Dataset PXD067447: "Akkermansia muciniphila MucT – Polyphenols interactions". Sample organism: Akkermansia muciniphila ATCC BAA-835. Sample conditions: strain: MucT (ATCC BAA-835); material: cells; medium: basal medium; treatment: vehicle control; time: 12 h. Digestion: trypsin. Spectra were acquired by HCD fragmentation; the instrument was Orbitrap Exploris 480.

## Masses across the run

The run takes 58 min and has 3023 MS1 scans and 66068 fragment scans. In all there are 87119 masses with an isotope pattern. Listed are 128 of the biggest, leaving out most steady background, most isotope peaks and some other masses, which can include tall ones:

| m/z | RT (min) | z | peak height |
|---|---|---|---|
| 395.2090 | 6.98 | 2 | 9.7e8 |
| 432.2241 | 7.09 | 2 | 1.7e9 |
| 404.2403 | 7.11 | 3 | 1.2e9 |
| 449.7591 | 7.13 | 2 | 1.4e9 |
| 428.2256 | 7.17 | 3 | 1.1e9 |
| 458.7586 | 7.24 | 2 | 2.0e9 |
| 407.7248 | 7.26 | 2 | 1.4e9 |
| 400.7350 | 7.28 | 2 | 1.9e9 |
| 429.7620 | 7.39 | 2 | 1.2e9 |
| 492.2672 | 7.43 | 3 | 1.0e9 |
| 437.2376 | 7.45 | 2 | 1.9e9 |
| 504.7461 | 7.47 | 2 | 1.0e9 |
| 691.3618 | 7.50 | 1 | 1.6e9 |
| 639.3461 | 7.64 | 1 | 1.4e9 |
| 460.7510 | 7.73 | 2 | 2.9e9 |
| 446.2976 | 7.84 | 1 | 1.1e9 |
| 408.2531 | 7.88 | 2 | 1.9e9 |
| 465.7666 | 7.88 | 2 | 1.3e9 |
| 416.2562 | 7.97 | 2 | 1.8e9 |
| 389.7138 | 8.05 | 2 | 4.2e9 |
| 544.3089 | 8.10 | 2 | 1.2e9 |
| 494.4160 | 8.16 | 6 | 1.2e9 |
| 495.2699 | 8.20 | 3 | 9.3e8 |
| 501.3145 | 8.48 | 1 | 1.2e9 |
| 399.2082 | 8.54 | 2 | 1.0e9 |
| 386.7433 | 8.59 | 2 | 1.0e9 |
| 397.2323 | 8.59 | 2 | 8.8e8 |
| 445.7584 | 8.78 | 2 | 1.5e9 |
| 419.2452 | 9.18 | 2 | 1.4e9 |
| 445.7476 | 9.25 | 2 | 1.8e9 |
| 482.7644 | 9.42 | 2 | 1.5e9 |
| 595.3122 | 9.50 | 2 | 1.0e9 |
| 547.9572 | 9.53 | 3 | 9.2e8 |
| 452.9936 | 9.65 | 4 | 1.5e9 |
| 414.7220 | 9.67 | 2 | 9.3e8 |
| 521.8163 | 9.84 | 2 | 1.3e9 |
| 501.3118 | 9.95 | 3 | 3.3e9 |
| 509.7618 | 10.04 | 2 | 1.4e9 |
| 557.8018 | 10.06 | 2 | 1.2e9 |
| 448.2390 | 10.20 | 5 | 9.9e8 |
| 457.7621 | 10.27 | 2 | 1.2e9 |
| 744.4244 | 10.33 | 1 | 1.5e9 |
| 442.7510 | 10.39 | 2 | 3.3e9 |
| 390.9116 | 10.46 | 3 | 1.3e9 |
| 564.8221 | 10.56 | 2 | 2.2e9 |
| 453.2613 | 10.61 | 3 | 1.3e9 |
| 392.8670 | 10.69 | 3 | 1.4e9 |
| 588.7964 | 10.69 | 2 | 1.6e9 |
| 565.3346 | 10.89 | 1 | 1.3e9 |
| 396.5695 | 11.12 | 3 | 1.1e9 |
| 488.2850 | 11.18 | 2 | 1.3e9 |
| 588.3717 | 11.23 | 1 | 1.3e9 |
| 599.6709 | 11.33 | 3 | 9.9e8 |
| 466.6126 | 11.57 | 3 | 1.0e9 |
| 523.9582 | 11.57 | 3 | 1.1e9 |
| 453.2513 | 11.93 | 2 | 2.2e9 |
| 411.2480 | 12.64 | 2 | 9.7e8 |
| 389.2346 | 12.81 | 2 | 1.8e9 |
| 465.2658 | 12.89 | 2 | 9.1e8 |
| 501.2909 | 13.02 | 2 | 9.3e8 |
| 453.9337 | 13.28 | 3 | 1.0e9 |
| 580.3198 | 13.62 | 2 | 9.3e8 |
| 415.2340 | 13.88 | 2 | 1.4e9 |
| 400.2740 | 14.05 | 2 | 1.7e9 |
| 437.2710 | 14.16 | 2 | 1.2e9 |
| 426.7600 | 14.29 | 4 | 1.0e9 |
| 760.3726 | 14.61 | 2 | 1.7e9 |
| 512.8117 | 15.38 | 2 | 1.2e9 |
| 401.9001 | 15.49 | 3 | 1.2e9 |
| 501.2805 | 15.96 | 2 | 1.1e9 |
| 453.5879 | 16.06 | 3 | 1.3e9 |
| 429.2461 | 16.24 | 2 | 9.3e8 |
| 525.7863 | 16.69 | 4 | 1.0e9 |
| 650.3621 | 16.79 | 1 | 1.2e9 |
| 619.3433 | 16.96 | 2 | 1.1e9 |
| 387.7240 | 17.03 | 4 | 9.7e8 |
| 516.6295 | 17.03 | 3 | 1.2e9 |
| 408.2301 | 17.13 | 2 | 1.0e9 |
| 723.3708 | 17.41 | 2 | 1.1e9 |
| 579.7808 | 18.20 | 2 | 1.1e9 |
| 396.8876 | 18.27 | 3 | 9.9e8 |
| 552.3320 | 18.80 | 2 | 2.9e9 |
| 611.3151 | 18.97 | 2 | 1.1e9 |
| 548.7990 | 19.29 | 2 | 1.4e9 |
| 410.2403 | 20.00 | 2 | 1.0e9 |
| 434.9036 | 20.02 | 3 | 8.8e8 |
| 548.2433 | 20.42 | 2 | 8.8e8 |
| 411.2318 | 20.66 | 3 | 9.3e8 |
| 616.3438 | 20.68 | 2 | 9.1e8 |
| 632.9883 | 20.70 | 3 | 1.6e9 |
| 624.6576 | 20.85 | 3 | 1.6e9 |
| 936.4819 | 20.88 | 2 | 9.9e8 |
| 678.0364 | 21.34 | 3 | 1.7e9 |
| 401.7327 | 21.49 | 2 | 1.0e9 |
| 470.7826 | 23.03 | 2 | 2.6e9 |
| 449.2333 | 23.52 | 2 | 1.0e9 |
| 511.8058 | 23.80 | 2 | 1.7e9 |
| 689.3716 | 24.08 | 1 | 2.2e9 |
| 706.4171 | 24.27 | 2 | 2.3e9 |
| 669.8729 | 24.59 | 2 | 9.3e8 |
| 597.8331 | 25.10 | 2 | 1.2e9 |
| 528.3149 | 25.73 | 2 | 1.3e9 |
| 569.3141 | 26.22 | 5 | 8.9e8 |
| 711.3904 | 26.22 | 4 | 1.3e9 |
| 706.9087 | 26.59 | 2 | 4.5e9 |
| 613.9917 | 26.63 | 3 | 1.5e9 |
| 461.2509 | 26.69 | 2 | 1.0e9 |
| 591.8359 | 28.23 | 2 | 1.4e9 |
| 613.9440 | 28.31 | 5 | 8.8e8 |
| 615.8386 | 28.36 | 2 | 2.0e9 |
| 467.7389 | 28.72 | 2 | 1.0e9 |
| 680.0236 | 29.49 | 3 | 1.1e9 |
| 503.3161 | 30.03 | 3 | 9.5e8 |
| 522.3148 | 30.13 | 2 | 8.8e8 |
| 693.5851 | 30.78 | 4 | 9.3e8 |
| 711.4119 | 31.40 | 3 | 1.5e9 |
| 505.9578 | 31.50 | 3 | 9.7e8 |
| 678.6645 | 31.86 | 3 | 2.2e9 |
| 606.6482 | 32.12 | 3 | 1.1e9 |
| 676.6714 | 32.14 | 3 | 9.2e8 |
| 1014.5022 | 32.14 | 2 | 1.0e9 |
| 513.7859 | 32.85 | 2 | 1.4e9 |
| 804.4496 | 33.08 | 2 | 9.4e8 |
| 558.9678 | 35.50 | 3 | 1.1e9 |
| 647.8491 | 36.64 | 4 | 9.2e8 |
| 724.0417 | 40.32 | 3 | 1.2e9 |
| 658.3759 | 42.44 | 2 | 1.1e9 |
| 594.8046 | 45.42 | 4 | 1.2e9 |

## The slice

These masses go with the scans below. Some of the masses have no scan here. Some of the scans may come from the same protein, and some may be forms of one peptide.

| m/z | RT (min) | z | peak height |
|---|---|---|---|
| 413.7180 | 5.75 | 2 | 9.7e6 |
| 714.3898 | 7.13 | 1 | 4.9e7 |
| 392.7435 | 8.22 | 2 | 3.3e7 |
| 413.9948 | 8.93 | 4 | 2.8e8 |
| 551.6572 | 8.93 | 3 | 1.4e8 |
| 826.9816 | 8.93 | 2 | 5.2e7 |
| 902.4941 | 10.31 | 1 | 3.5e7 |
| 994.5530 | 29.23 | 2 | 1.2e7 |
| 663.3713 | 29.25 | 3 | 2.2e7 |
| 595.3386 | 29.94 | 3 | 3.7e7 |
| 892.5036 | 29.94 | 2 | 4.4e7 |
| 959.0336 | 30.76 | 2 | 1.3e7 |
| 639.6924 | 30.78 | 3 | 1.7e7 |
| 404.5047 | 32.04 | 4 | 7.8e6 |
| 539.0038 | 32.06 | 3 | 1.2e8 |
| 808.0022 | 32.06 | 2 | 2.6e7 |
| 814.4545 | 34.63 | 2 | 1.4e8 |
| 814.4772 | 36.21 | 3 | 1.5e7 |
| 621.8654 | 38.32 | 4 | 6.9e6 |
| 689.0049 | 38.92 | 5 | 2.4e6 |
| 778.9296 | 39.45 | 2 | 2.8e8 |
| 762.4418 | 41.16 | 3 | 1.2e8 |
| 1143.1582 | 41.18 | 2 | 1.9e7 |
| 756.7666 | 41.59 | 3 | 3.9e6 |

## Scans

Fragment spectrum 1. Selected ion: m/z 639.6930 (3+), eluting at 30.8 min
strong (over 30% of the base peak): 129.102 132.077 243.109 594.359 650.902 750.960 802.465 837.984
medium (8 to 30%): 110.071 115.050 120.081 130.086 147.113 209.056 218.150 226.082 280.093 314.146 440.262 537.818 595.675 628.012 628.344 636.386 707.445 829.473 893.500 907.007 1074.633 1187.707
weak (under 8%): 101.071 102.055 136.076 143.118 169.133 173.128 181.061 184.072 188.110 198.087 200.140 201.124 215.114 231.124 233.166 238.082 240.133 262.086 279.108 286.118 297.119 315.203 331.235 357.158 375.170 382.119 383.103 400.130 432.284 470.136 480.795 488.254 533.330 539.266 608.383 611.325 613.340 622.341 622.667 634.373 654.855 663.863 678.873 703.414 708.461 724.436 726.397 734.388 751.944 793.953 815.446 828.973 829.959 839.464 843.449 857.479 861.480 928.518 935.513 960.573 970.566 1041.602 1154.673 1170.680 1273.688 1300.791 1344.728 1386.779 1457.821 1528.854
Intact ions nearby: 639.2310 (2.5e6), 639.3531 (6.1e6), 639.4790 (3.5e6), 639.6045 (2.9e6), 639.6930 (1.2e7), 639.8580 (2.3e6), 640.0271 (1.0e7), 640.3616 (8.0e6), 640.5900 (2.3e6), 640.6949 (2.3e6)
ID: NQACSLILNGRITTTLAK, almost certain, 99%
Protein: Large ribosomal subunit protein bL17 (rplQ, B2UL54)
Fragment ions: y1 +K = 147.11 | y2 +A = 218.15 | y3 +L = 331.24 | y4 +T = 432.28 | y5 +T = 533.33 | y6 +T = 634.37 | y9++ +GRI = 480.80 | y10 +N = 1074.63 | y10++ = 537.82 | y11 +L = 1187.71 | y11++ = 594.36 | y12 +I = 1300.79 | y12++ = 650.90 | y13++ +L = 707.45 | y14++ +S = 750.96 | y15++ +C = 802.47 | y16++ +A = 837.98 | b2 +NQ = 243.11 | b3 +A = 314.15 | y1-H2O = 129.10 | y1-NH3 = 130.09 | y2-H2O = 200.14 | y2-NH3 = 201.12 | y11-NH3 = 1170.68 | y15-NH3++ = 793.95 | y16-H2O++ = 828.97 | y16-NH3++ = 829.47 | y17-NH3++ = 893.50 | b2-NH3 = 226.08 | b3-NH3 = 297.12 | b4-NH3 = 400.13 | b14-H2O++ = 734.39 | a2 = 215.11 | internal-ACS = 262.09 | internal-ACSL = 375.17 | immonium Q = 101.07

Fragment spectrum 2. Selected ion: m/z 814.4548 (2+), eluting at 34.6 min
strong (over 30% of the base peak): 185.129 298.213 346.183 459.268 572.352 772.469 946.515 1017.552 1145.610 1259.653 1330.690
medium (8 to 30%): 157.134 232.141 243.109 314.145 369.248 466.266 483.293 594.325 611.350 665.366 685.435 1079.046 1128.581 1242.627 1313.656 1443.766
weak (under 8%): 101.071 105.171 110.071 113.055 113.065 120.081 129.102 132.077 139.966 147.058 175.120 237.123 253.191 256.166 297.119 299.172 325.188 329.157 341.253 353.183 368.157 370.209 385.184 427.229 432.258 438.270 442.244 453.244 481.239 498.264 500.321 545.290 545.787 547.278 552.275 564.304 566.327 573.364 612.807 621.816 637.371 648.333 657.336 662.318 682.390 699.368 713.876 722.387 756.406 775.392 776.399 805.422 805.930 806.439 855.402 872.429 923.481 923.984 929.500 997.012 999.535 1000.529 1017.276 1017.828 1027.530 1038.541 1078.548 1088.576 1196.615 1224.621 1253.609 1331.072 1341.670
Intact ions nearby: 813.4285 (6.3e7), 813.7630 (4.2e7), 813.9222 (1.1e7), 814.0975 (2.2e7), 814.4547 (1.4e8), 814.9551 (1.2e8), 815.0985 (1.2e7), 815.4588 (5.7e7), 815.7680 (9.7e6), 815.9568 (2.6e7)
ID: ALLANQAC[Propionamide]SLILNGR, highly likely, 90%
Protein: Large ribosomal subunit protein bL17 (rplQ, B2UL54)
Fragment ions: y1 +R = 175.12 | y2 +G = 232.14 | y3 +N = 346.18 | y4 +L = 459.27 | y5 +I = 572.35 | y6 +L = 685.44 | y7 +S = 772.47 | y8 +C[Propionamide] = 946.52 | y9 +A = 1017.55 | y10 +Q = 1145.61 | y11 +N = 1259.65 | y12 +A = 1330.69 | y13 +L = 1443.77 | y13++ = 722.39 | b2 +AL = 185.13 | b3 +L = 298.21 | b4 +A = 369.25 | b5 +N = 483.29 | b6 +Q = 611.35 | b7 +A = 682.39 | y3-NH3 = 329.16 | y4-NH3 = 442.24 | y9-H2O = 999.54 | y9-NH3 = 1000.53 | y10-NH3 = 1128.58 | y10-H2O++ = 564.30 | y11-NH3 = 1242.63 | y11-NH3++ = 621.82 | y12-NH3 = 1313.66 | y12-NH3++ = 657.34 | y13-NH3++ = 713.88 | b5-NH3 = 466.27 | b6-NH3 = 594.33 | b7-NH3 = 665.37 | b10-H2O = 1038.54 | a2 = 157.13 | a4 = 341.25 | p-NH3++ = 805.93 | internal-NQ = 243.11 | internal-LAN = 299.17 | internal-ANQ = 314.15 | internal-ANQA = 385.18 | internal-LANQ = 427.23 | immonium Q = 101.07 | p-NH3++ 13C = 806.44

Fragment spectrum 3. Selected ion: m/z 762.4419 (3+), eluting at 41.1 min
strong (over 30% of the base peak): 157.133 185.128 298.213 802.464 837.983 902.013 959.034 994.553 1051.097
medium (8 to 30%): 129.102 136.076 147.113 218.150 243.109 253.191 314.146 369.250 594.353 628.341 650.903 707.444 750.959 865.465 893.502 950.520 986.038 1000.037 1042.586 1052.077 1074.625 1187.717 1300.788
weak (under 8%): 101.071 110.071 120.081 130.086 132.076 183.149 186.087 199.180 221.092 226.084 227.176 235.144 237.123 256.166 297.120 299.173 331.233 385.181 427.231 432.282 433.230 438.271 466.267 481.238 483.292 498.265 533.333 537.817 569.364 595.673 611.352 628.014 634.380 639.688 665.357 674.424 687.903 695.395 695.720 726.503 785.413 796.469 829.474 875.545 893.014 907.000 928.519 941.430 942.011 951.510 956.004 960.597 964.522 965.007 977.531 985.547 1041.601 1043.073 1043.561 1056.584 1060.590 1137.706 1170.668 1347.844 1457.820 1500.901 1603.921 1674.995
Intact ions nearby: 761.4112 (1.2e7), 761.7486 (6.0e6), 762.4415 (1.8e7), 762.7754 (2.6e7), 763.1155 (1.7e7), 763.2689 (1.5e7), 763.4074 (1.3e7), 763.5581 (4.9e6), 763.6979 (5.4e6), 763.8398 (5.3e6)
Relative to scan 1, this peptide measures about 368.25 Da heavier. The peaks in common include that scan's y10++, y11, y12, y12++, y13++, y14++, y15++ and y16++. Shifted by that mass: scan 1's b2 to 611.35 (b6 here).
ID: ALLANQACSLILNGRITTTLAK, almost certain, 99%
Protein: Large ribosomal subunit protein bL17 (rplQ, B2UL54)
Fragment ions: y1 +K = 147.11 | y2 +A = 218.15 | y3 +L = 331.23 | y4 +T = 432.28 | y5 +T = 533.33 | y6 +T = 634.38 | y10 = 1074.63 | y10++ = 537.82 | y11 +L = 1187.72 | y12 +I = 1300.79 | y12++ = 650.90 | y13++ +L = 707.44 | y14 +S = 1500.90 | y14++ = 750.96 | y15 +C = 1603.92 | y15++ = 802.46 | y16++ +A = 837.98 | y17++ +Q = 902.01 | y18++ +N = 959.03 | y19++ +A = 994.55 | y20++ +L = 1051.10 | b2 +AL = 185.13 | b3 +L = 298.21 | b4 +A = 369.25 | b5 +N = 483.29 | b6 +Q = 611.35 | y1-H2O = 129.10 | y1-NH3 = 130.09 | y16-NH3++ = 829.47 | y17-H2O++ = 893.01 | y17-NH3++ = 893.50 | y18-NH3++ = 950.52 | y19-H2O++ = 985.55 | y19-NH3++ = 986.04 | y20-NH3++ = 1042.59 | b5-NH3 = 466.27 | b7-NH3 = 665.36 | a2 = 157.13 | internal-AN = 186.09 | internal-LL-CO = 199.18 | internal-LL = 227.18 | internal-NQ = 243.11 | internal-LAN = 299.17 | internal-ANQ = 314.15 | internal-ANQA = 385.18 | internal-LANQ = 427.23 | immonium Q = 101.07

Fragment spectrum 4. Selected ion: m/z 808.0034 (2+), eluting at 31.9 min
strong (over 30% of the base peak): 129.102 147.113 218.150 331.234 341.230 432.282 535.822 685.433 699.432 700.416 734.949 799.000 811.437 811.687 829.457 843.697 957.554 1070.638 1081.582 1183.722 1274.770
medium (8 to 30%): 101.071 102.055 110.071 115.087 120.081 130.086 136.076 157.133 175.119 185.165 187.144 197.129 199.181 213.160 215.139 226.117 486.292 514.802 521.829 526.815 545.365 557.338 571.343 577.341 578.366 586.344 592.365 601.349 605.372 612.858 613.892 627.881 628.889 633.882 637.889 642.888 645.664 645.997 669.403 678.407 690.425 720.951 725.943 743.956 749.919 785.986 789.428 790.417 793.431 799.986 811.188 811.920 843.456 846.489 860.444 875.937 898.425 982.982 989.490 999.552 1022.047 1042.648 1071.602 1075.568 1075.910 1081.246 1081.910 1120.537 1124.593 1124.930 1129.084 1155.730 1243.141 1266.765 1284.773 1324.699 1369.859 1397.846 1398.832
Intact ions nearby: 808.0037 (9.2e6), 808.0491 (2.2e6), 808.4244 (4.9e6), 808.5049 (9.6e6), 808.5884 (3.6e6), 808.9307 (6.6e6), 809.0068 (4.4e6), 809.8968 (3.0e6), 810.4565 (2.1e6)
ID: ALRPYVEKLITLAK, almost certain, 99%
Protein: Large ribosomal subunit protein bL17 (rplQ, B2UL54)
Fragment ions: y1 +K = 147.11 | y2 +A = 218.15 | y3 +L = 331.23 | y4 +T = 432.28 | y5 +I = 545.37 | y11 = 1274.77 | y11++ = 637.89 | b3 +ALR = 341.23 | b5 +PY = 601.35 | b6 +V = 700.42 | b7 +E = 829.46 | b8 +K = 957.55 | b9 +L = 1070.64 | b9++ = 535.82 | b10 +I = 1183.72 | b10++ = 592.37 | b11 +T = 1284.77 | b11++ = 642.89 | b12 +L = 1397.85 | b12++ = 699.43 | b13++ +A = 734.95 | y1-H2O = 129.10 | y1-NH3 = 130.09 | y11-H2O++ = 628.89 | b9-H2O++ = 526.82 | b11-H2O = 1266.77 | b11-H2O++ = 633.88 | b12-H2O++ = 690.43 | b13-H2O++ = 725.94 | a2 = 157.13 | a9 = 1042.65 | a10 = 1155.73 | a12 = 1369.86 | p-H2O++ = 799.00 | internal-IT-CO = 187.14 | internal-IT-H2O = 197.13 | internal-IT = 215.14 | immonium E = 102.06 | immonium Y = 136.08

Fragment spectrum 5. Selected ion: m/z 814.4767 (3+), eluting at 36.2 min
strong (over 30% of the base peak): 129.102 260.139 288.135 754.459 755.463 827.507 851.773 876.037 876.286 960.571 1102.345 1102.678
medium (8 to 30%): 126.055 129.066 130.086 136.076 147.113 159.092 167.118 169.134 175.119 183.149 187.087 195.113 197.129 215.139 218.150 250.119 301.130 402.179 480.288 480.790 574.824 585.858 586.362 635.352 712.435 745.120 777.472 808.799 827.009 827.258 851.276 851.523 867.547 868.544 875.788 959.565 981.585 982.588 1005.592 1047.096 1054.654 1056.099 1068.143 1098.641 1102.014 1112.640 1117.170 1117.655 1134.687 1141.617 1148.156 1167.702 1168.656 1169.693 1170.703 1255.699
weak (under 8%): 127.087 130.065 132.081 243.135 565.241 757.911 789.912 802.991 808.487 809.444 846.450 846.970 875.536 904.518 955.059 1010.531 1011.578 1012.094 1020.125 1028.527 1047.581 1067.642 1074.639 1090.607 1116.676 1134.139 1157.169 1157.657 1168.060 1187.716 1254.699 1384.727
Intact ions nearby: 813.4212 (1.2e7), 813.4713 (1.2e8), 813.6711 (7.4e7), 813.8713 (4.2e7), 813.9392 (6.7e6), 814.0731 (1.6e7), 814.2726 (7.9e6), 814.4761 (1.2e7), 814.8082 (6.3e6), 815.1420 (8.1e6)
Compared with scan 3, this peptide measures about 156.10 Da heavier. The peaks in common include that scan's y1, y2, y10 and y11.
ID: RALLANQACSLILNGRITTTLAK, highly likely, 90%
Protein: Large ribosomal subunit protein bL17 (rplQ, B2UL54)
Fragment ions: y1 +K = 147.11 | y2 +A = 218.15 | y9 = 960.57 | y9++ = 480.79 | y10 +N = 1074.64 | y11 +L = 1187.72 | b10 = 1028.53 | b11 +L = 1141.62 | b12 +I = 1254.70 | b17++ = 904.52 | b18++ +T = 955.06 | b20++ +TT = 1056.10 | b21++ +L = 1112.64 | b22++ +A = 1148.16 | y1-H2O = 129.10 | y1-NH3 = 130.09 | y11-H2O = 1169.69 | y11-NH3 = 1170.70 | y21-H2O++ = 1098.64 | y22-H2O++ = 1134.14 | b10-H2O = 1010.53 | b20-H2O++ = 1047.10 | b20-NH3++ = 1047.58 | p-NH3+++ = 808.80

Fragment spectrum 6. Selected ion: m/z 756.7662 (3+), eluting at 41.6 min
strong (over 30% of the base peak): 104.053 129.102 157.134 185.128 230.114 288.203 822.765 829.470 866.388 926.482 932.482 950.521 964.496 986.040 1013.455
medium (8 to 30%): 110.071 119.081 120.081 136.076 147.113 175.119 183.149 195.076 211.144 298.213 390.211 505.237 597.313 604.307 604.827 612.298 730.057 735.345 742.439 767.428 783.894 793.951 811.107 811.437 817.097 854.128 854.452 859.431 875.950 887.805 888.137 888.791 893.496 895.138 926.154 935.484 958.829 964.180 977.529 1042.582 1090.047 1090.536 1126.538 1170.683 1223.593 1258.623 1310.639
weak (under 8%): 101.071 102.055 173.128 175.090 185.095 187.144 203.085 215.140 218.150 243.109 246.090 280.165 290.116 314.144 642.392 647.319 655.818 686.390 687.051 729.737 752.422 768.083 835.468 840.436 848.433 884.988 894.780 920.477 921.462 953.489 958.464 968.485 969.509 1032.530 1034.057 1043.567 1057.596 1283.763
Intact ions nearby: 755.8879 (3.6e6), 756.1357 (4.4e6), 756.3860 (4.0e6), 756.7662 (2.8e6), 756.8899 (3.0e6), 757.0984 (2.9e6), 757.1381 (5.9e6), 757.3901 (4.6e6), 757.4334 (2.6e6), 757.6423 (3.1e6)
Relative to scan 3, this peptide measures about 17.03 Da lighter. The peaks in common include scan 3's b2, b3, y1 and y2. Moved by the same mass, divided by the ion's charge: scan 3's y10 to 1057.60, y11 to 1170.68, y12 to 1283.76, y12++ to 642.39, y14++ to 742.44.
ID: ALLANQACSLILN[Ammonia-loss]GRITTTLAK, more likely than not, 65%
Protein: Large ribosomal subunit protein bL17 (rplQ, B2UL54), if the peptide is right
Fragment ions: y1 +K = 147.11 | y2 +A = 218.15 | y10 = 1057.60 | y11 +L = 1170.68 | y12 +I = 1283.76 | y12++ = 642.39 | y14++ +SL = 742.44 | y15++ +C = 793.95 | y16++ +A = 829.47 | y17++ +Q = 893.50 | y18++ +N = 950.52 | y19++ +A = 986.04 | y20++ +L = 1042.58 | b2 +AL = 185.13 | b3 +L = 298.21 | y1-H2O = 129.10 | y17-NH3++ = 884.99 | y19-NH3++ = 977.53 | y20-NH3++ = 1034.06 | b10-NH3 = 968.49 | a2 = 157.13 | internal-ANQ = 314.14 | immonium Q = 101.07

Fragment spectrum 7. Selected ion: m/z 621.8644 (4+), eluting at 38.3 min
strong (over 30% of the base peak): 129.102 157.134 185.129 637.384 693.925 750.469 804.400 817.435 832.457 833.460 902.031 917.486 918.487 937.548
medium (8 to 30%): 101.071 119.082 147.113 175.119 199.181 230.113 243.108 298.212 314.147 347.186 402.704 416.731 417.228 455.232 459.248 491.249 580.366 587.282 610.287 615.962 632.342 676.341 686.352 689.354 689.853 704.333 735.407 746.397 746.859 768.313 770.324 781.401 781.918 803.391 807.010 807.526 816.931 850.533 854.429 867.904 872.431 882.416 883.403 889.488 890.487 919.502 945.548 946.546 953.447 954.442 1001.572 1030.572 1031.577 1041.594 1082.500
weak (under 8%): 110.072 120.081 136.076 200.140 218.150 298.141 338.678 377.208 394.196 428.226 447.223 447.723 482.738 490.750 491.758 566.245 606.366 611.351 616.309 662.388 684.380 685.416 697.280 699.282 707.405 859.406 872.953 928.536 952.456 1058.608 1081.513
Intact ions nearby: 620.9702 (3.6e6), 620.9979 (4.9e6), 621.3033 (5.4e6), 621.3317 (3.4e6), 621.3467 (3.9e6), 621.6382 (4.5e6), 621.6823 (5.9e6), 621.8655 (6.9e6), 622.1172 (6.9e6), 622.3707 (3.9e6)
Compared with scan 3, the neutral mass is about 199.12 Da heavier. The peaks in common include scan 3's b2, b3, b6, y1 and y2. Shifted by that mass, divided by the ion's charge: that scan's y10++ to 637.38 (y12++ here), y12++ to 750.47 (y14++ here), y13++ to 807.01 (y15++ here), y14++ to 850.53 (y16++ here), y15++ to 902.03 (y17++ here).
ID: ALLANQACSLILNGRITTTLAKAK, almost certain, 99%
Protein: Large ribosomal subunit protein bL17 (rplQ, B2UL54)
Fragment ions: y1 +K = 147.11 | y2 +A = 218.15 | y11++ = 580.37 | y12++ +N = 637.38 | y13++ +L = 693.93 | y14++ +I = 750.47 | y15++ +L = 807.01 | y16++ +S = 850.53 | y17++ +C = 902.03 | y18++ +A = 937.55 | y19++ +Q = 1001.57 | y20++ +N = 1058.61 | b2 +AL = 185.13 | b3 +L = 298.21 | b6 +ANQ = 611.35 | b9 +ACS = 872.43 | y1-H2O = 129.10 | y2-H2O = 200.14 | y13-NH3++ = 685.42 | y18-H2O++ = 928.54 | a2 = 157.13 | internal-ANQ = 314.15 | immonium Q = 101.07
Likely also present: ERYLNQILPEAFAAVK, charge 3, m/z 621.35; its peaks: y6 = 606.37 | b5 = 676.34 | y7 = 735.41 | b6 = 804.40 | y8 = 832.46 | b7 = 917.49 | y9 = 945.55 | b8 = 1030.57

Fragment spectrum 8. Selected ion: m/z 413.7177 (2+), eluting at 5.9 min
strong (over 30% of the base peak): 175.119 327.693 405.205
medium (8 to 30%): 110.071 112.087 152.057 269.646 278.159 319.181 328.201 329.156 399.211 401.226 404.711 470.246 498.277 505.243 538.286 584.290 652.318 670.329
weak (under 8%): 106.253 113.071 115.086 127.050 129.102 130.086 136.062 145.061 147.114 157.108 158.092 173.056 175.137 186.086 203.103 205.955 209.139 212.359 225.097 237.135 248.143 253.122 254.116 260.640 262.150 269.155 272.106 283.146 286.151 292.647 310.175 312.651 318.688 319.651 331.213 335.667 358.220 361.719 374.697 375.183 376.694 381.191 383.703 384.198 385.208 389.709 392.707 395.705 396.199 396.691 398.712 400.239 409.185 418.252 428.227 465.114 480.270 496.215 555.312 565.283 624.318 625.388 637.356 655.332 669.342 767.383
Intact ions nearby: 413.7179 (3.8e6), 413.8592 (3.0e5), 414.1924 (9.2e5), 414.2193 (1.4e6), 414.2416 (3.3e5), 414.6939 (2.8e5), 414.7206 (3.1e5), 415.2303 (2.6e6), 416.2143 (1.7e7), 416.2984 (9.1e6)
ID: not identified

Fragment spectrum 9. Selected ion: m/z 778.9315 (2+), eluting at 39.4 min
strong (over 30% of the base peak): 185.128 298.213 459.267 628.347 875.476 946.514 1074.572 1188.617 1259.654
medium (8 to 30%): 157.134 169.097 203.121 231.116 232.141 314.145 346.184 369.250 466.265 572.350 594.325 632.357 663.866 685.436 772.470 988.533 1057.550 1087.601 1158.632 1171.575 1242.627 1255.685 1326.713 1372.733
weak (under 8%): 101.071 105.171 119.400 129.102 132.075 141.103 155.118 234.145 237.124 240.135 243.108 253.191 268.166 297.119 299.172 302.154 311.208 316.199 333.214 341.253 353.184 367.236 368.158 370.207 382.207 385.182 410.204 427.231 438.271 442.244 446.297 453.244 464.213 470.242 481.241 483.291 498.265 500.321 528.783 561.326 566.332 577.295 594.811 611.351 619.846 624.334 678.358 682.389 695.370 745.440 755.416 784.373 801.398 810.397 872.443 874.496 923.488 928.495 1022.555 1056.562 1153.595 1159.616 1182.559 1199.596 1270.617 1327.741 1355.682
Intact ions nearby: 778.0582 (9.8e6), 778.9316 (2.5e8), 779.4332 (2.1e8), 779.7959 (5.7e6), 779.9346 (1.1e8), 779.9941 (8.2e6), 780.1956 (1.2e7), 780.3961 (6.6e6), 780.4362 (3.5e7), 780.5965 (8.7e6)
Compared with scan 2, the neutral mass is about 71.05 Da lighter. Recurring here: scan 2's b6, b7, y2, y3, y4, y5, y6 and y7. Shifted by that mass: that scan's y8 to 875.48, y9 to 946.51, y10 to 1074.57, y11 to 1188.62, y12 to 1259.65.
ID: ALLANQACSLILNGR, almost certain, 99%
Protein: Large ribosomal subunit protein bL17 (rplQ, B2UL54)
Fragment ions: y2 +GR = 232.14 | y3 +N = 346.18 | y4 +L = 459.27 | y5 +I = 572.35 | y6 +L = 685.44 | y7 +S = 772.47 | y8 +C = 875.48 | y9 +A = 946.51 | y10 +Q = 1074.57 | y11 +N = 1188.62 | y11++ = 594.81 | y12 +A = 1259.65 | y13 +L = 1372.73 | b2 +AL = 185.13 | b3 +L = 298.21 | b4 +A = 369.25 | b5 +N = 483.29 | b6 +Q = 611.35 | b7 +A = 682.39 | y4-NH3 = 442.24 | y9-H2O = 928.50 | y10-H2O = 1056.56 | y10-NH3 = 1057.55 | y10-H2O++ = 528.78 | y12-NH3 = 1242.63 | y13-NH3++ = 678.36 | b5-NH3 = 466.27 | b6-NH3 = 594.33 | a2 = 157.13 | a4 = 341.25 | internal-NQ = 243.11 | internal-LAN = 299.17 | internal-ANQ = 314.15 | internal-ANQA = 385.18 | internal-LANQ = 427.23 | immonium Q = 101.07
Likely also present: VMAPAVNELADIVSK, charge 2, m/z 778.92; its peaks: b2 = 231.12 | y2 = 234.15 | b3 = 302.15 | y3 = 333.21 | y4 = 446.30 | b5 = 470.24 | y5 = 561.33 | y6 = 632.36 | y9 = 988.53 | y10 = 1087.60 | y11 = 1158.63 | y12 = 1255.69

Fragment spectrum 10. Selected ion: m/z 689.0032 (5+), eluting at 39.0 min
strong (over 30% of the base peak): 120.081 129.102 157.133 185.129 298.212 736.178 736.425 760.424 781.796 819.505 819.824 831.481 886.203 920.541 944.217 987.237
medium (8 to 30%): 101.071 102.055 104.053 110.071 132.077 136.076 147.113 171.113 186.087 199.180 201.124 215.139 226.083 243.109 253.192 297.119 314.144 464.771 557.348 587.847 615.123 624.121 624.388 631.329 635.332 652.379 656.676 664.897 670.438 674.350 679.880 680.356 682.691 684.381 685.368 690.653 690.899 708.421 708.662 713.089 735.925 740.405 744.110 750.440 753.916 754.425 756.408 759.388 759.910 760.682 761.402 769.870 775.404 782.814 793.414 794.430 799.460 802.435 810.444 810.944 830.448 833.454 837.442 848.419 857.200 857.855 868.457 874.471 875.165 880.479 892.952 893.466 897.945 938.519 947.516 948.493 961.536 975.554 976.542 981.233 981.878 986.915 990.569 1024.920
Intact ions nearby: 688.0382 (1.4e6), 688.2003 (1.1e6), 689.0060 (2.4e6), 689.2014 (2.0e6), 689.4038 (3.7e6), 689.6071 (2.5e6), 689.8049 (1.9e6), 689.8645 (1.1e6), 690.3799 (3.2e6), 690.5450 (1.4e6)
Compared with scan 7, this peptide measures about 956.55 Da heavier. Shared peaks include scan 7's b2, b3 and y1.
ID: ALLANQACSLILNGRITTTLAKAKALRPYVEK, highly likely, 90%
Protein: Large ribosomal subunit protein bL17 (rplQ, B2UL54)
Fragment ions: y1 +K = 147.11 | y5 = 635.33 | y8 +ALR = 975.55 | y10++ +AK = 587.85 | y20+++ = 744.11 | y21+++ +L = 781.80 | y22+++ +I = 819.51 | y23+++ +L = 857.20 | y24+++ +S = 886.20 | y25+++ +C = 920.54 | y26+++ +A = 944.22 | y27+++ +Q = 986.92 | y28+++ +N = 1024.92 | b2 +AL = 185.13 | b3 +L = 298.21 | y1-H2O = 129.10 | b15-NH3++ = 761.40 | a2 = 157.13 | internal-ANQ = 314.14 | immonium Q = 101.07 | immonium E = 102.06 | immonium Y = 136.08

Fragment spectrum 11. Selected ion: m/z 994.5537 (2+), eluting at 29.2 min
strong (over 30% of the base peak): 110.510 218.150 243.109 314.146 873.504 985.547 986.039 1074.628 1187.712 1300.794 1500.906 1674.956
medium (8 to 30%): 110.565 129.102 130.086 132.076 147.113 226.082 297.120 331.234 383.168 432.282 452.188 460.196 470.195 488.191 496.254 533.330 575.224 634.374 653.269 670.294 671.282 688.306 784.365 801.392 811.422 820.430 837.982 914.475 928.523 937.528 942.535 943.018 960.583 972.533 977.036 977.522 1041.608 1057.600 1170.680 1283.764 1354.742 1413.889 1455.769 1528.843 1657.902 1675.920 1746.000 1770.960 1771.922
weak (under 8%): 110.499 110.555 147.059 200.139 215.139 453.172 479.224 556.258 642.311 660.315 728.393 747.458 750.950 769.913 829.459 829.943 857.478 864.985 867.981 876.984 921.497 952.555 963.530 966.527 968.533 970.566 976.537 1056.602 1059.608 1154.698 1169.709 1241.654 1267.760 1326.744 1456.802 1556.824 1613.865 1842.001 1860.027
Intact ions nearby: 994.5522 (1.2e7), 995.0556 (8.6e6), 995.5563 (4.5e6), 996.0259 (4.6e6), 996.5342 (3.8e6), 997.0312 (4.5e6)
Relative to scan 1, this peptide measures about 71.04 Da heavier. Shared peaks include that scan's y4, y5, y6, y10, y11, y12, y14++ and y16++. Moved by the same mass: scan 1's b2 to 314.15 (b3 here).
ID: ANQACSLILNGRITTTLAK, almost certain, 99%
Protein: Large ribosomal subunit protein bL17 (rplQ, B2UL54)
Fragment ions: y1 +K = 147.11 | y2 +A = 218.15 | y3 +L = 331.23 | y4 +T = 432.28 | y5 +T = 533.33 | y6 +T = 634.37 | y7 +I = 747.46 | y9 +GR = 960.58 | y10 +N = 1074.63 | y11 +L = 1187.71 | y12 +I = 1300.79 | y13 +L = 1413.89 | y14 +S = 1500.91 | y14++ = 750.95 | y16 +AC = 1674.96 | y16++ = 837.98 | b3 +ANQ = 314.15 | b5 +AC = 488.19 | b6 +S = 575.22 | b7 +L = 688.31 | b8 +I = 801.39 | b9 +L = 914.48 | b12 +NGR = 1241.65 | b13 +I = 1354.74 | b14 +T = 1455.77 | b14++ = 728.39 | b15 +T = 1556.82 | b17 +TL = 1770.96 | b18 +A = 1842.00 | b18++ = 921.50 | y1-H2O = 129.10 | y1-NH3 = 130.09 | y2-H2O = 200.14 | y10-H2O = 1056.60 | y10-NH3 = 1057.60 | y11-H2O = 1169.71 | y11-NH3 = 1170.68 | y12-NH3 = 1283.76 | y16-NH3++ = 829.46 | b3-NH3 = 297.12 | b7-H2O = 670.29 | b7-NH3 = 671.28 | b8-NH3 = 784.37 | b15-H2O++ = 769.91 | b16-H2O++ = 820.43 | b17-H2O++ = 876.98 | a5 = 460.20 | a7 = 660.32 | p-H2O++ = 985.55 | p-NH3++ = 986.04 | internal-IT = 215.14 | internal-NQ = 243.11

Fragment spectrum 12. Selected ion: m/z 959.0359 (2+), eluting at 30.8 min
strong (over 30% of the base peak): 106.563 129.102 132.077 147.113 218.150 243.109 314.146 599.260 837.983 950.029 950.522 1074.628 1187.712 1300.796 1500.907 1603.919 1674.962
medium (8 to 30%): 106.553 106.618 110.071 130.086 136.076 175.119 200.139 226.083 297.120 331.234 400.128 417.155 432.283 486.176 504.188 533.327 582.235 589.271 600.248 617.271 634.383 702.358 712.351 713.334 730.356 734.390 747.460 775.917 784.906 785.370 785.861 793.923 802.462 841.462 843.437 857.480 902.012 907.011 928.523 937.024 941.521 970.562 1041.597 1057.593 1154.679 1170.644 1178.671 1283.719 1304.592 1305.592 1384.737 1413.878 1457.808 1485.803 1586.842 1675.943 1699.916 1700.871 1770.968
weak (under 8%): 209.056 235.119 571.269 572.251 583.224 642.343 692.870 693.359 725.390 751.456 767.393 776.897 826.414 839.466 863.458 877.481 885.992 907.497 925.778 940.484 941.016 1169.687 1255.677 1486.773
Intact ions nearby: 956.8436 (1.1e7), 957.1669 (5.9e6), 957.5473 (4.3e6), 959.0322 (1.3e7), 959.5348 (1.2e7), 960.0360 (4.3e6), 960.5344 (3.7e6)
The same neutral mass as scan 1, in a different charge state and at about the same time. Recurring here: that scan's y4, y5, y6, y10, y11, y12, y15++ and y16++.
ID: NQACSLILNGRITTTLAK, almost certain, 99%
Protein: Large ribosomal subunit protein bL17 (rplQ, B2UL54)
Fragment ions: y1 +K = 147.11 | y2 +A = 218.15 | y3 +L = 331.23 | y4 +T = 432.28 | y5 +T = 533.33 | y6 +T = 634.38 | y7 +I = 747.46 | y10 +NGR = 1074.63 | y11 +L = 1187.71 | y12 +I = 1300.80 | y13 +L = 1413.88 | y14 +S = 1500.91 | y15 +C = 1603.92 | y15++ = 802.46 | y16 +A = 1674.96 | y16++ = 837.98 | y17++ +Q = 902.01 | b2 +NQ = 243.11 | b3 +A = 314.15 | b4 +C = 417.16 | b5 +S = 504.19 | b6 +L = 617.27 | b7 +I = 730.36 | b8 +L = 843.44 | b12++ = 642.34 | b13 +T = 1384.74 | b13++ = 692.87 | b15 +TT = 1586.84 | b15++ = 793.92 | b16 +L = 1699.92 | b17 +A = 1770.97 | y1-H2O = 129.10 | y1-NH3 = 130.09 | y2-H2O = 200.14 | y10-NH3 = 1057.59 | b2-NH3 = 226.08 | b3-NH3 = 297.12 | b4-NH3 = 400.13 | b5-H2O = 486.18 | b6-H2O = 599.26 | b6-NH3 = 600.25 | b7-H2O = 712.35 | b7-NH3 = 713.33 | b8-NH3 = 826.41 | b14-H2O++ = 734.39 | b16-H2O++ = 841.46 | a7 = 702.36 | p-H2O++ = 950.03 | p-NH3++ = 950.52

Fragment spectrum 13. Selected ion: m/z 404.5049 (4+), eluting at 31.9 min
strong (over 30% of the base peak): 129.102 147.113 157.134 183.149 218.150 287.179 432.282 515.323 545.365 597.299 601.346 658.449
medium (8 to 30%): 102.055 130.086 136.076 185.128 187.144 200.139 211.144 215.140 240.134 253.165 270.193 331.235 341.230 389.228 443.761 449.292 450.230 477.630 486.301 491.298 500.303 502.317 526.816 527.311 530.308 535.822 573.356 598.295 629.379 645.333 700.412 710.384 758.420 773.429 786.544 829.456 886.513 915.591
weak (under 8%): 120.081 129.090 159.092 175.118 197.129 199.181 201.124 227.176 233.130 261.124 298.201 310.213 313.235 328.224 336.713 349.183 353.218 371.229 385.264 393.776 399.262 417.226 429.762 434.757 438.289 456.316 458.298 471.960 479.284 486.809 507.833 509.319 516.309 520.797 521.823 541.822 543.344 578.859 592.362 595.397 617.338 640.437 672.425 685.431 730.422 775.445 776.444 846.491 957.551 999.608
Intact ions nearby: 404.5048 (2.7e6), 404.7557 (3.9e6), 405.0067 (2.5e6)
The same neutral mass as scan 4, at another charge and at about the same time. The peaks in common include scan 4's b8, b9++, b10++, y1, y2, y3, y4 and y5.
ID: ALRPYVEKLITLAK, almost certain, 99%
Protein: Large ribosomal subunit protein bL17 (rplQ, B2UL54)
Fragment ions: y1 +K = 147.11 | y2 +A = 218.15 | y3 +L = 331.24 | y4 +T = 432.28 | y5 +I = 545.37 | y6 +L = 658.45 | y7 +K = 786.54 | y7++ = 393.78 | y8 +E = 915.59 | y8++ = 458.30 | y9++ +V = 507.83 | y12+++ +RPY = 477.63 | y13+++ +L = 515.32 | b2 +AL = 185.13 | b3 +R = 341.23 | b5 +PY = 601.35 | b6 +V = 700.41 | b7 +E = 829.46 | b8 +K = 957.55 | b8++ = 479.28 | b9++ +L = 535.82 | b10++ +I = 592.36 | y1-H2O = 129.10 | y1-NH3 = 130.09 | y2-H2O = 200.14 | y2-NH3 = 201.12 | y6-H2O = 640.44 | y7-NH3++ = 385.26 | y8-H2O++ = 449.29 | y11-NH3++ = 629.38 | b9-H2O++ = 526.82 | b9-NH3++ = 527.31 | a2 = 157.13 | a3 = 313.24 | internal-IT-CO = 187.14 | internal-IT-H2O = 197.13 | internal-LI-CO = 199.18 | internal-IT = 215.14 | internal-LI = 227.18 | internal-PY-CO = 233.13 | internal-PY = 261.12 | internal-LR = 270.19 | internal-LIT-H2O = 310.21 | internal-LIT = 328.22 | internal-EKL-H2O = 353.22 | internal-EKL = 371.23 | internal-ITLA = 399.26 | internal-RPY = 417.23 | internal-KLIT = 456.32 | internal-LRPY = 530.31 | immonium E = 102.06 | immonium Y = 136.08

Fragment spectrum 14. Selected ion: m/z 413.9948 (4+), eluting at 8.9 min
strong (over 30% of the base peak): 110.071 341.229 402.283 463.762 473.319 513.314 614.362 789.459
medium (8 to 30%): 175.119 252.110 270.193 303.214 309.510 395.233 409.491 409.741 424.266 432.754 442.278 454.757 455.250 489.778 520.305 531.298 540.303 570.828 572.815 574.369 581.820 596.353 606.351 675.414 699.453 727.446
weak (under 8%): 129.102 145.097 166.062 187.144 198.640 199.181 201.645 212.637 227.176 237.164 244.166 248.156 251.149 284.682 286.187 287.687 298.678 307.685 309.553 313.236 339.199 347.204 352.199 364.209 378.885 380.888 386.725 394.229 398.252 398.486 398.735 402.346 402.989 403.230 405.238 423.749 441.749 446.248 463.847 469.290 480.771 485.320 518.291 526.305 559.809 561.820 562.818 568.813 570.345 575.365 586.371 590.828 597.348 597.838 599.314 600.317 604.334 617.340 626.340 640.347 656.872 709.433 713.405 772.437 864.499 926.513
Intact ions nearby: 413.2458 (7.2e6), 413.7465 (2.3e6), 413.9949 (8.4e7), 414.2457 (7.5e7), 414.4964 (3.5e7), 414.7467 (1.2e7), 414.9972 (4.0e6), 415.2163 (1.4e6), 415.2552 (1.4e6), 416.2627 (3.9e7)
ID: RLATATIHNTTAVKR, almost certain, 99%
Protein: Large ribosomal subunit protein bL17 (rplQ, B2UL54)
Fragment ions: y1 +R = 175.12 | y2 +K = 303.21 | y3 +V = 402.28 | y3++ = 201.65 | y4 +A = 473.32 | y4++ = 237.16 | y5 +T = 574.37 | y5++ = 287.69 | y6 +T = 675.41 | y7 +N = 789.46 | y7++ = 395.23 | y8 +H = 926.51 | y8++ = 463.76 | y8+++ = 309.51 | y9++ +I = 520.31 | y9+++ = 347.20 | y10++ +T = 570.83 | y10+++ = 380.89 | y11++ +A = 606.35 | y12++ +T = 656.87 | b2 +RL = 270.19 | b3 +A = 341.23 | b4 +T = 442.28 | b5 +A = 513.31 | b6 +T = 614.36 | b6++ = 307.69 | b7 +I = 727.45 | b8 +H = 864.50 | b8++ = 432.75 | b9++ +N = 489.78 | b10++ +T = 540.30 | b11++ +T = 590.83 | b12++ +A = 626.34 | y2-NH3 = 286.19 | y7-NH3 = 772.44 | y8-H2O++ = 454.76 | y8-NH3++ = 455.25 | y10-H2O++ = 561.82 | y11-H2O++ = 597.35 | y11-NH3++ = 597.84 | b4-H2O = 424.27 | b4-H2O++ = 212.64 | b5-H2O++ = 248.16 | b6-H2O = 596.35 | b6-H2O++ = 298.68 | b7-H2O = 709.43 | b8-H2O++ = 423.75 | b9-H2O++ = 480.77 | b10-H2O++ = 531.30 | b11-H2O++ = 581.82 | b12-H2O++ = 617.34 | a3 = 313.24 | a5 = 485.32 | a6 = 586.37 | a7 = 699.45 | p-H2O++++ = 409.49 | p-NH3++++ = 409.74 | internal-IH = 251.15 | internal-HN = 252.11 | internal-TIH = 352.20 | immonium H = 110.07

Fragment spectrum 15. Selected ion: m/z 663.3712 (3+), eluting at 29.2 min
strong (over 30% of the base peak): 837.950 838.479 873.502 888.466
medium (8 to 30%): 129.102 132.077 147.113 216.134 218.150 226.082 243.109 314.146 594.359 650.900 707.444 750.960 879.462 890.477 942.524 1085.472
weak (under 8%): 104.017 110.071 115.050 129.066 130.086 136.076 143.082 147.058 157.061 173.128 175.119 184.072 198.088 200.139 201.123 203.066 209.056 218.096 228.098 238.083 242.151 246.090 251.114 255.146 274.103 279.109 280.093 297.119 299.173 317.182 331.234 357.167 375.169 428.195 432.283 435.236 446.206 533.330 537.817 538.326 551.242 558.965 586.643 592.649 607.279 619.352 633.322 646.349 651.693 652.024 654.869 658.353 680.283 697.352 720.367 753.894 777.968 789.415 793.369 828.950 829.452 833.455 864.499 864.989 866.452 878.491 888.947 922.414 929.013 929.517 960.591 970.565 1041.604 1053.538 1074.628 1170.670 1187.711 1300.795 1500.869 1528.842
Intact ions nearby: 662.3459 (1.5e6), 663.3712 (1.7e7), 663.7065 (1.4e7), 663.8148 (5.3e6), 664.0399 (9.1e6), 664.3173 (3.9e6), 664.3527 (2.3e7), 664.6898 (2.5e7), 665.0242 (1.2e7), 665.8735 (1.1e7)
Same neutral mass as scan 11, at another charge and at about the same time. The peaks in common include that scan's y3, y4, y5, y9, y10, y11, y12 and y14++.
ID: ANQACSLILNGRITTTLAK, almost certain, 99%
Protein: Large ribosomal subunit protein bL17 (rplQ, B2UL54)
Fragment ions: y1 +K = 147.11 | y2 +A = 218.15 | y3 +L = 331.23 | y4 +T = 432.28 | y5 +T = 533.33 | y9 = 960.59 | y10 +N = 1074.63 | y10++ = 537.82 | y11 +L = 1187.71 | y11++ = 594.36 | y12 +I = 1300.80 | y12++ = 650.90 | y13++ +L = 707.44 | y14++ +S = 750.96 | b3 +ANQ = 314.15 | y1-H2O = 129.10 | y1-NH3 = 130.09 | y2-H2O = 200.14 | y2-NH3 = 201.12 | b3-NH3 = 297.12

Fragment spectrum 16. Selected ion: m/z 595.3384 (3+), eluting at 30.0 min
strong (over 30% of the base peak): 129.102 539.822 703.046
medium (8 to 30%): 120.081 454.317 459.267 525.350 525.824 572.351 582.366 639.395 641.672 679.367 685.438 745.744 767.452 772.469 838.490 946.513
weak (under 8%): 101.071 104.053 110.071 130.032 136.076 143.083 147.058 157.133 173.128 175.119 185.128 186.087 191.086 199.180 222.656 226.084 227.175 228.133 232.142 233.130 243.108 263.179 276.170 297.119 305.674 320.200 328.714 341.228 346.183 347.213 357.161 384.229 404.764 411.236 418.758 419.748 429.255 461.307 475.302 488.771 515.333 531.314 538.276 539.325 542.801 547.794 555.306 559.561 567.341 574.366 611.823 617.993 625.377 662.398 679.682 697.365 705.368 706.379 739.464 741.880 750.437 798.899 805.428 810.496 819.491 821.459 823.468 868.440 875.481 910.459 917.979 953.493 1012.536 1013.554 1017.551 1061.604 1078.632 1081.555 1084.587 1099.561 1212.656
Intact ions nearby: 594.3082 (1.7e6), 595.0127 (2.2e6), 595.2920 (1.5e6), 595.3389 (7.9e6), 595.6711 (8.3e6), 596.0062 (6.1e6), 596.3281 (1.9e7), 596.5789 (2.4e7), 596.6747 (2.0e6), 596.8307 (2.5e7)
Compared with scan 2, this peptide measures about 156.10 Da heavier. Shared peaks include that scan's y2, y3, y4, y5, y6, y7, y8 and y9. Moved by the same mass: scan 2's b2 to 341.23 (b3 here), b3 to 454.32 (b4 here), b4 to 525.35 (b5 here), b5 to 639.40 (b6 here), b6 to 767.45 (b7 here).
ID: RALLANQAC[Propionamide]SLILNGR, highly likely, 90%
Protein: Large ribosomal subunit protein bL17 (rplQ, B2UL54)
Fragment ions: y1 +R = 175.12 | y2 +G = 232.14 | y3 +N = 346.18 | y4 +L = 459.27 | y5 +I = 572.35 | y6 +L = 685.44 | y7 +S = 772.47 | y8 +C[Propionamide] = 946.51 | y9 +A = 1017.55 | b3 +RAL = 341.23 | b4 +L = 454.32 | b5 +A = 525.35 | b5++ = 263.18 | b6 +N = 639.40 | b6++ = 320.20 | b7 +Q = 767.45 | b7++ = 384.23 | b8 +A = 838.49 | b8++ = 419.75 | b9 +C[Propionamide] = 1012.54 | b10 +S = 1099.56 | b11 +L = 1212.66 | b8-NH3 = 821.46 | b8-NH3++ = 411.24 | b10-H2O = 1081.56 | a8 = 810.50 | immonium Q = 101.07

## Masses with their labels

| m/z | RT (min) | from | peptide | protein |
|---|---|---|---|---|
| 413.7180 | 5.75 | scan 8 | unlabelled | - |
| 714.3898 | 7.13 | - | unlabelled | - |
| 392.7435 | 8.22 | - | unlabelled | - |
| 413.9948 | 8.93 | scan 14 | RLATATIHNTTAVKR | rplQ |
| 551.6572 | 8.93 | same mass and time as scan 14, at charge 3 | RLATATIHNTTAVKR | rplQ |
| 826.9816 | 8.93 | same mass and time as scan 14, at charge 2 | RLATATIHNTTAVKR | rplQ |
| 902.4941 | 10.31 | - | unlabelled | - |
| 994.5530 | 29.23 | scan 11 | ANQACSLILNGRITTTLAK | rplQ |
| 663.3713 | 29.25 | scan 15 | ANQACSLILNGRITTTLAK | rplQ |
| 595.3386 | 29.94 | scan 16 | RALLANQAC[Propionamide]SLILNGR | rplQ |
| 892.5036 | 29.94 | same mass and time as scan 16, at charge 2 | RALLANQAC[Propionamide]SLILNGR | rplQ |
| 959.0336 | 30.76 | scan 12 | NQACSLILNGRITTTLAK | rplQ |
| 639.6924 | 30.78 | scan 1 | NQACSLILNGRITTTLAK | rplQ |
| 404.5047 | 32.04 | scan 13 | ALRPYVEKLITLAK | rplQ |
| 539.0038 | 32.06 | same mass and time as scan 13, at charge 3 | ALRPYVEKLITLAK | rplQ |
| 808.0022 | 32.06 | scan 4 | ALRPYVEKLITLAK | rplQ |
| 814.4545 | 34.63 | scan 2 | ALLANQAC[Propionamide]SLILNGR | rplQ |
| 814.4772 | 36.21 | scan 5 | RALLANQACSLILNGRITTTLAK | rplQ |
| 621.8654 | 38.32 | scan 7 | ALLANQACSLILNGRITTTLAKAK | rplQ |
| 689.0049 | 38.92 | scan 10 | ALLANQACSLILNGRITTTLAKAKALRPYVEK | rplQ |
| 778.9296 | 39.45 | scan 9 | ALLANQACSLILNGR | rplQ |
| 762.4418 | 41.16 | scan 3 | ALLANQACSLILNGRITTTLAK | rplQ |
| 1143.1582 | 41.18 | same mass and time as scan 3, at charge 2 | ALLANQACSLILNGRITTTLAK | rplQ |
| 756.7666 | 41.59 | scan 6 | ALLANQACSLILN[Ammonia-loss]GRITTTLAK (uncertain) | rplQ, if the peptide is right |

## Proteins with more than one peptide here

- Scans 1, 2, 3, 4, 5, 7, 9, 10, 11, 12, 13, 14, 15 and 16: 10 peptides of Large ribosomal subunit protein bL17 (rplQ, B2UL54). These scans cover residues 18-56 and 64-78 of its 136 residues. Scan 6 may belong here too.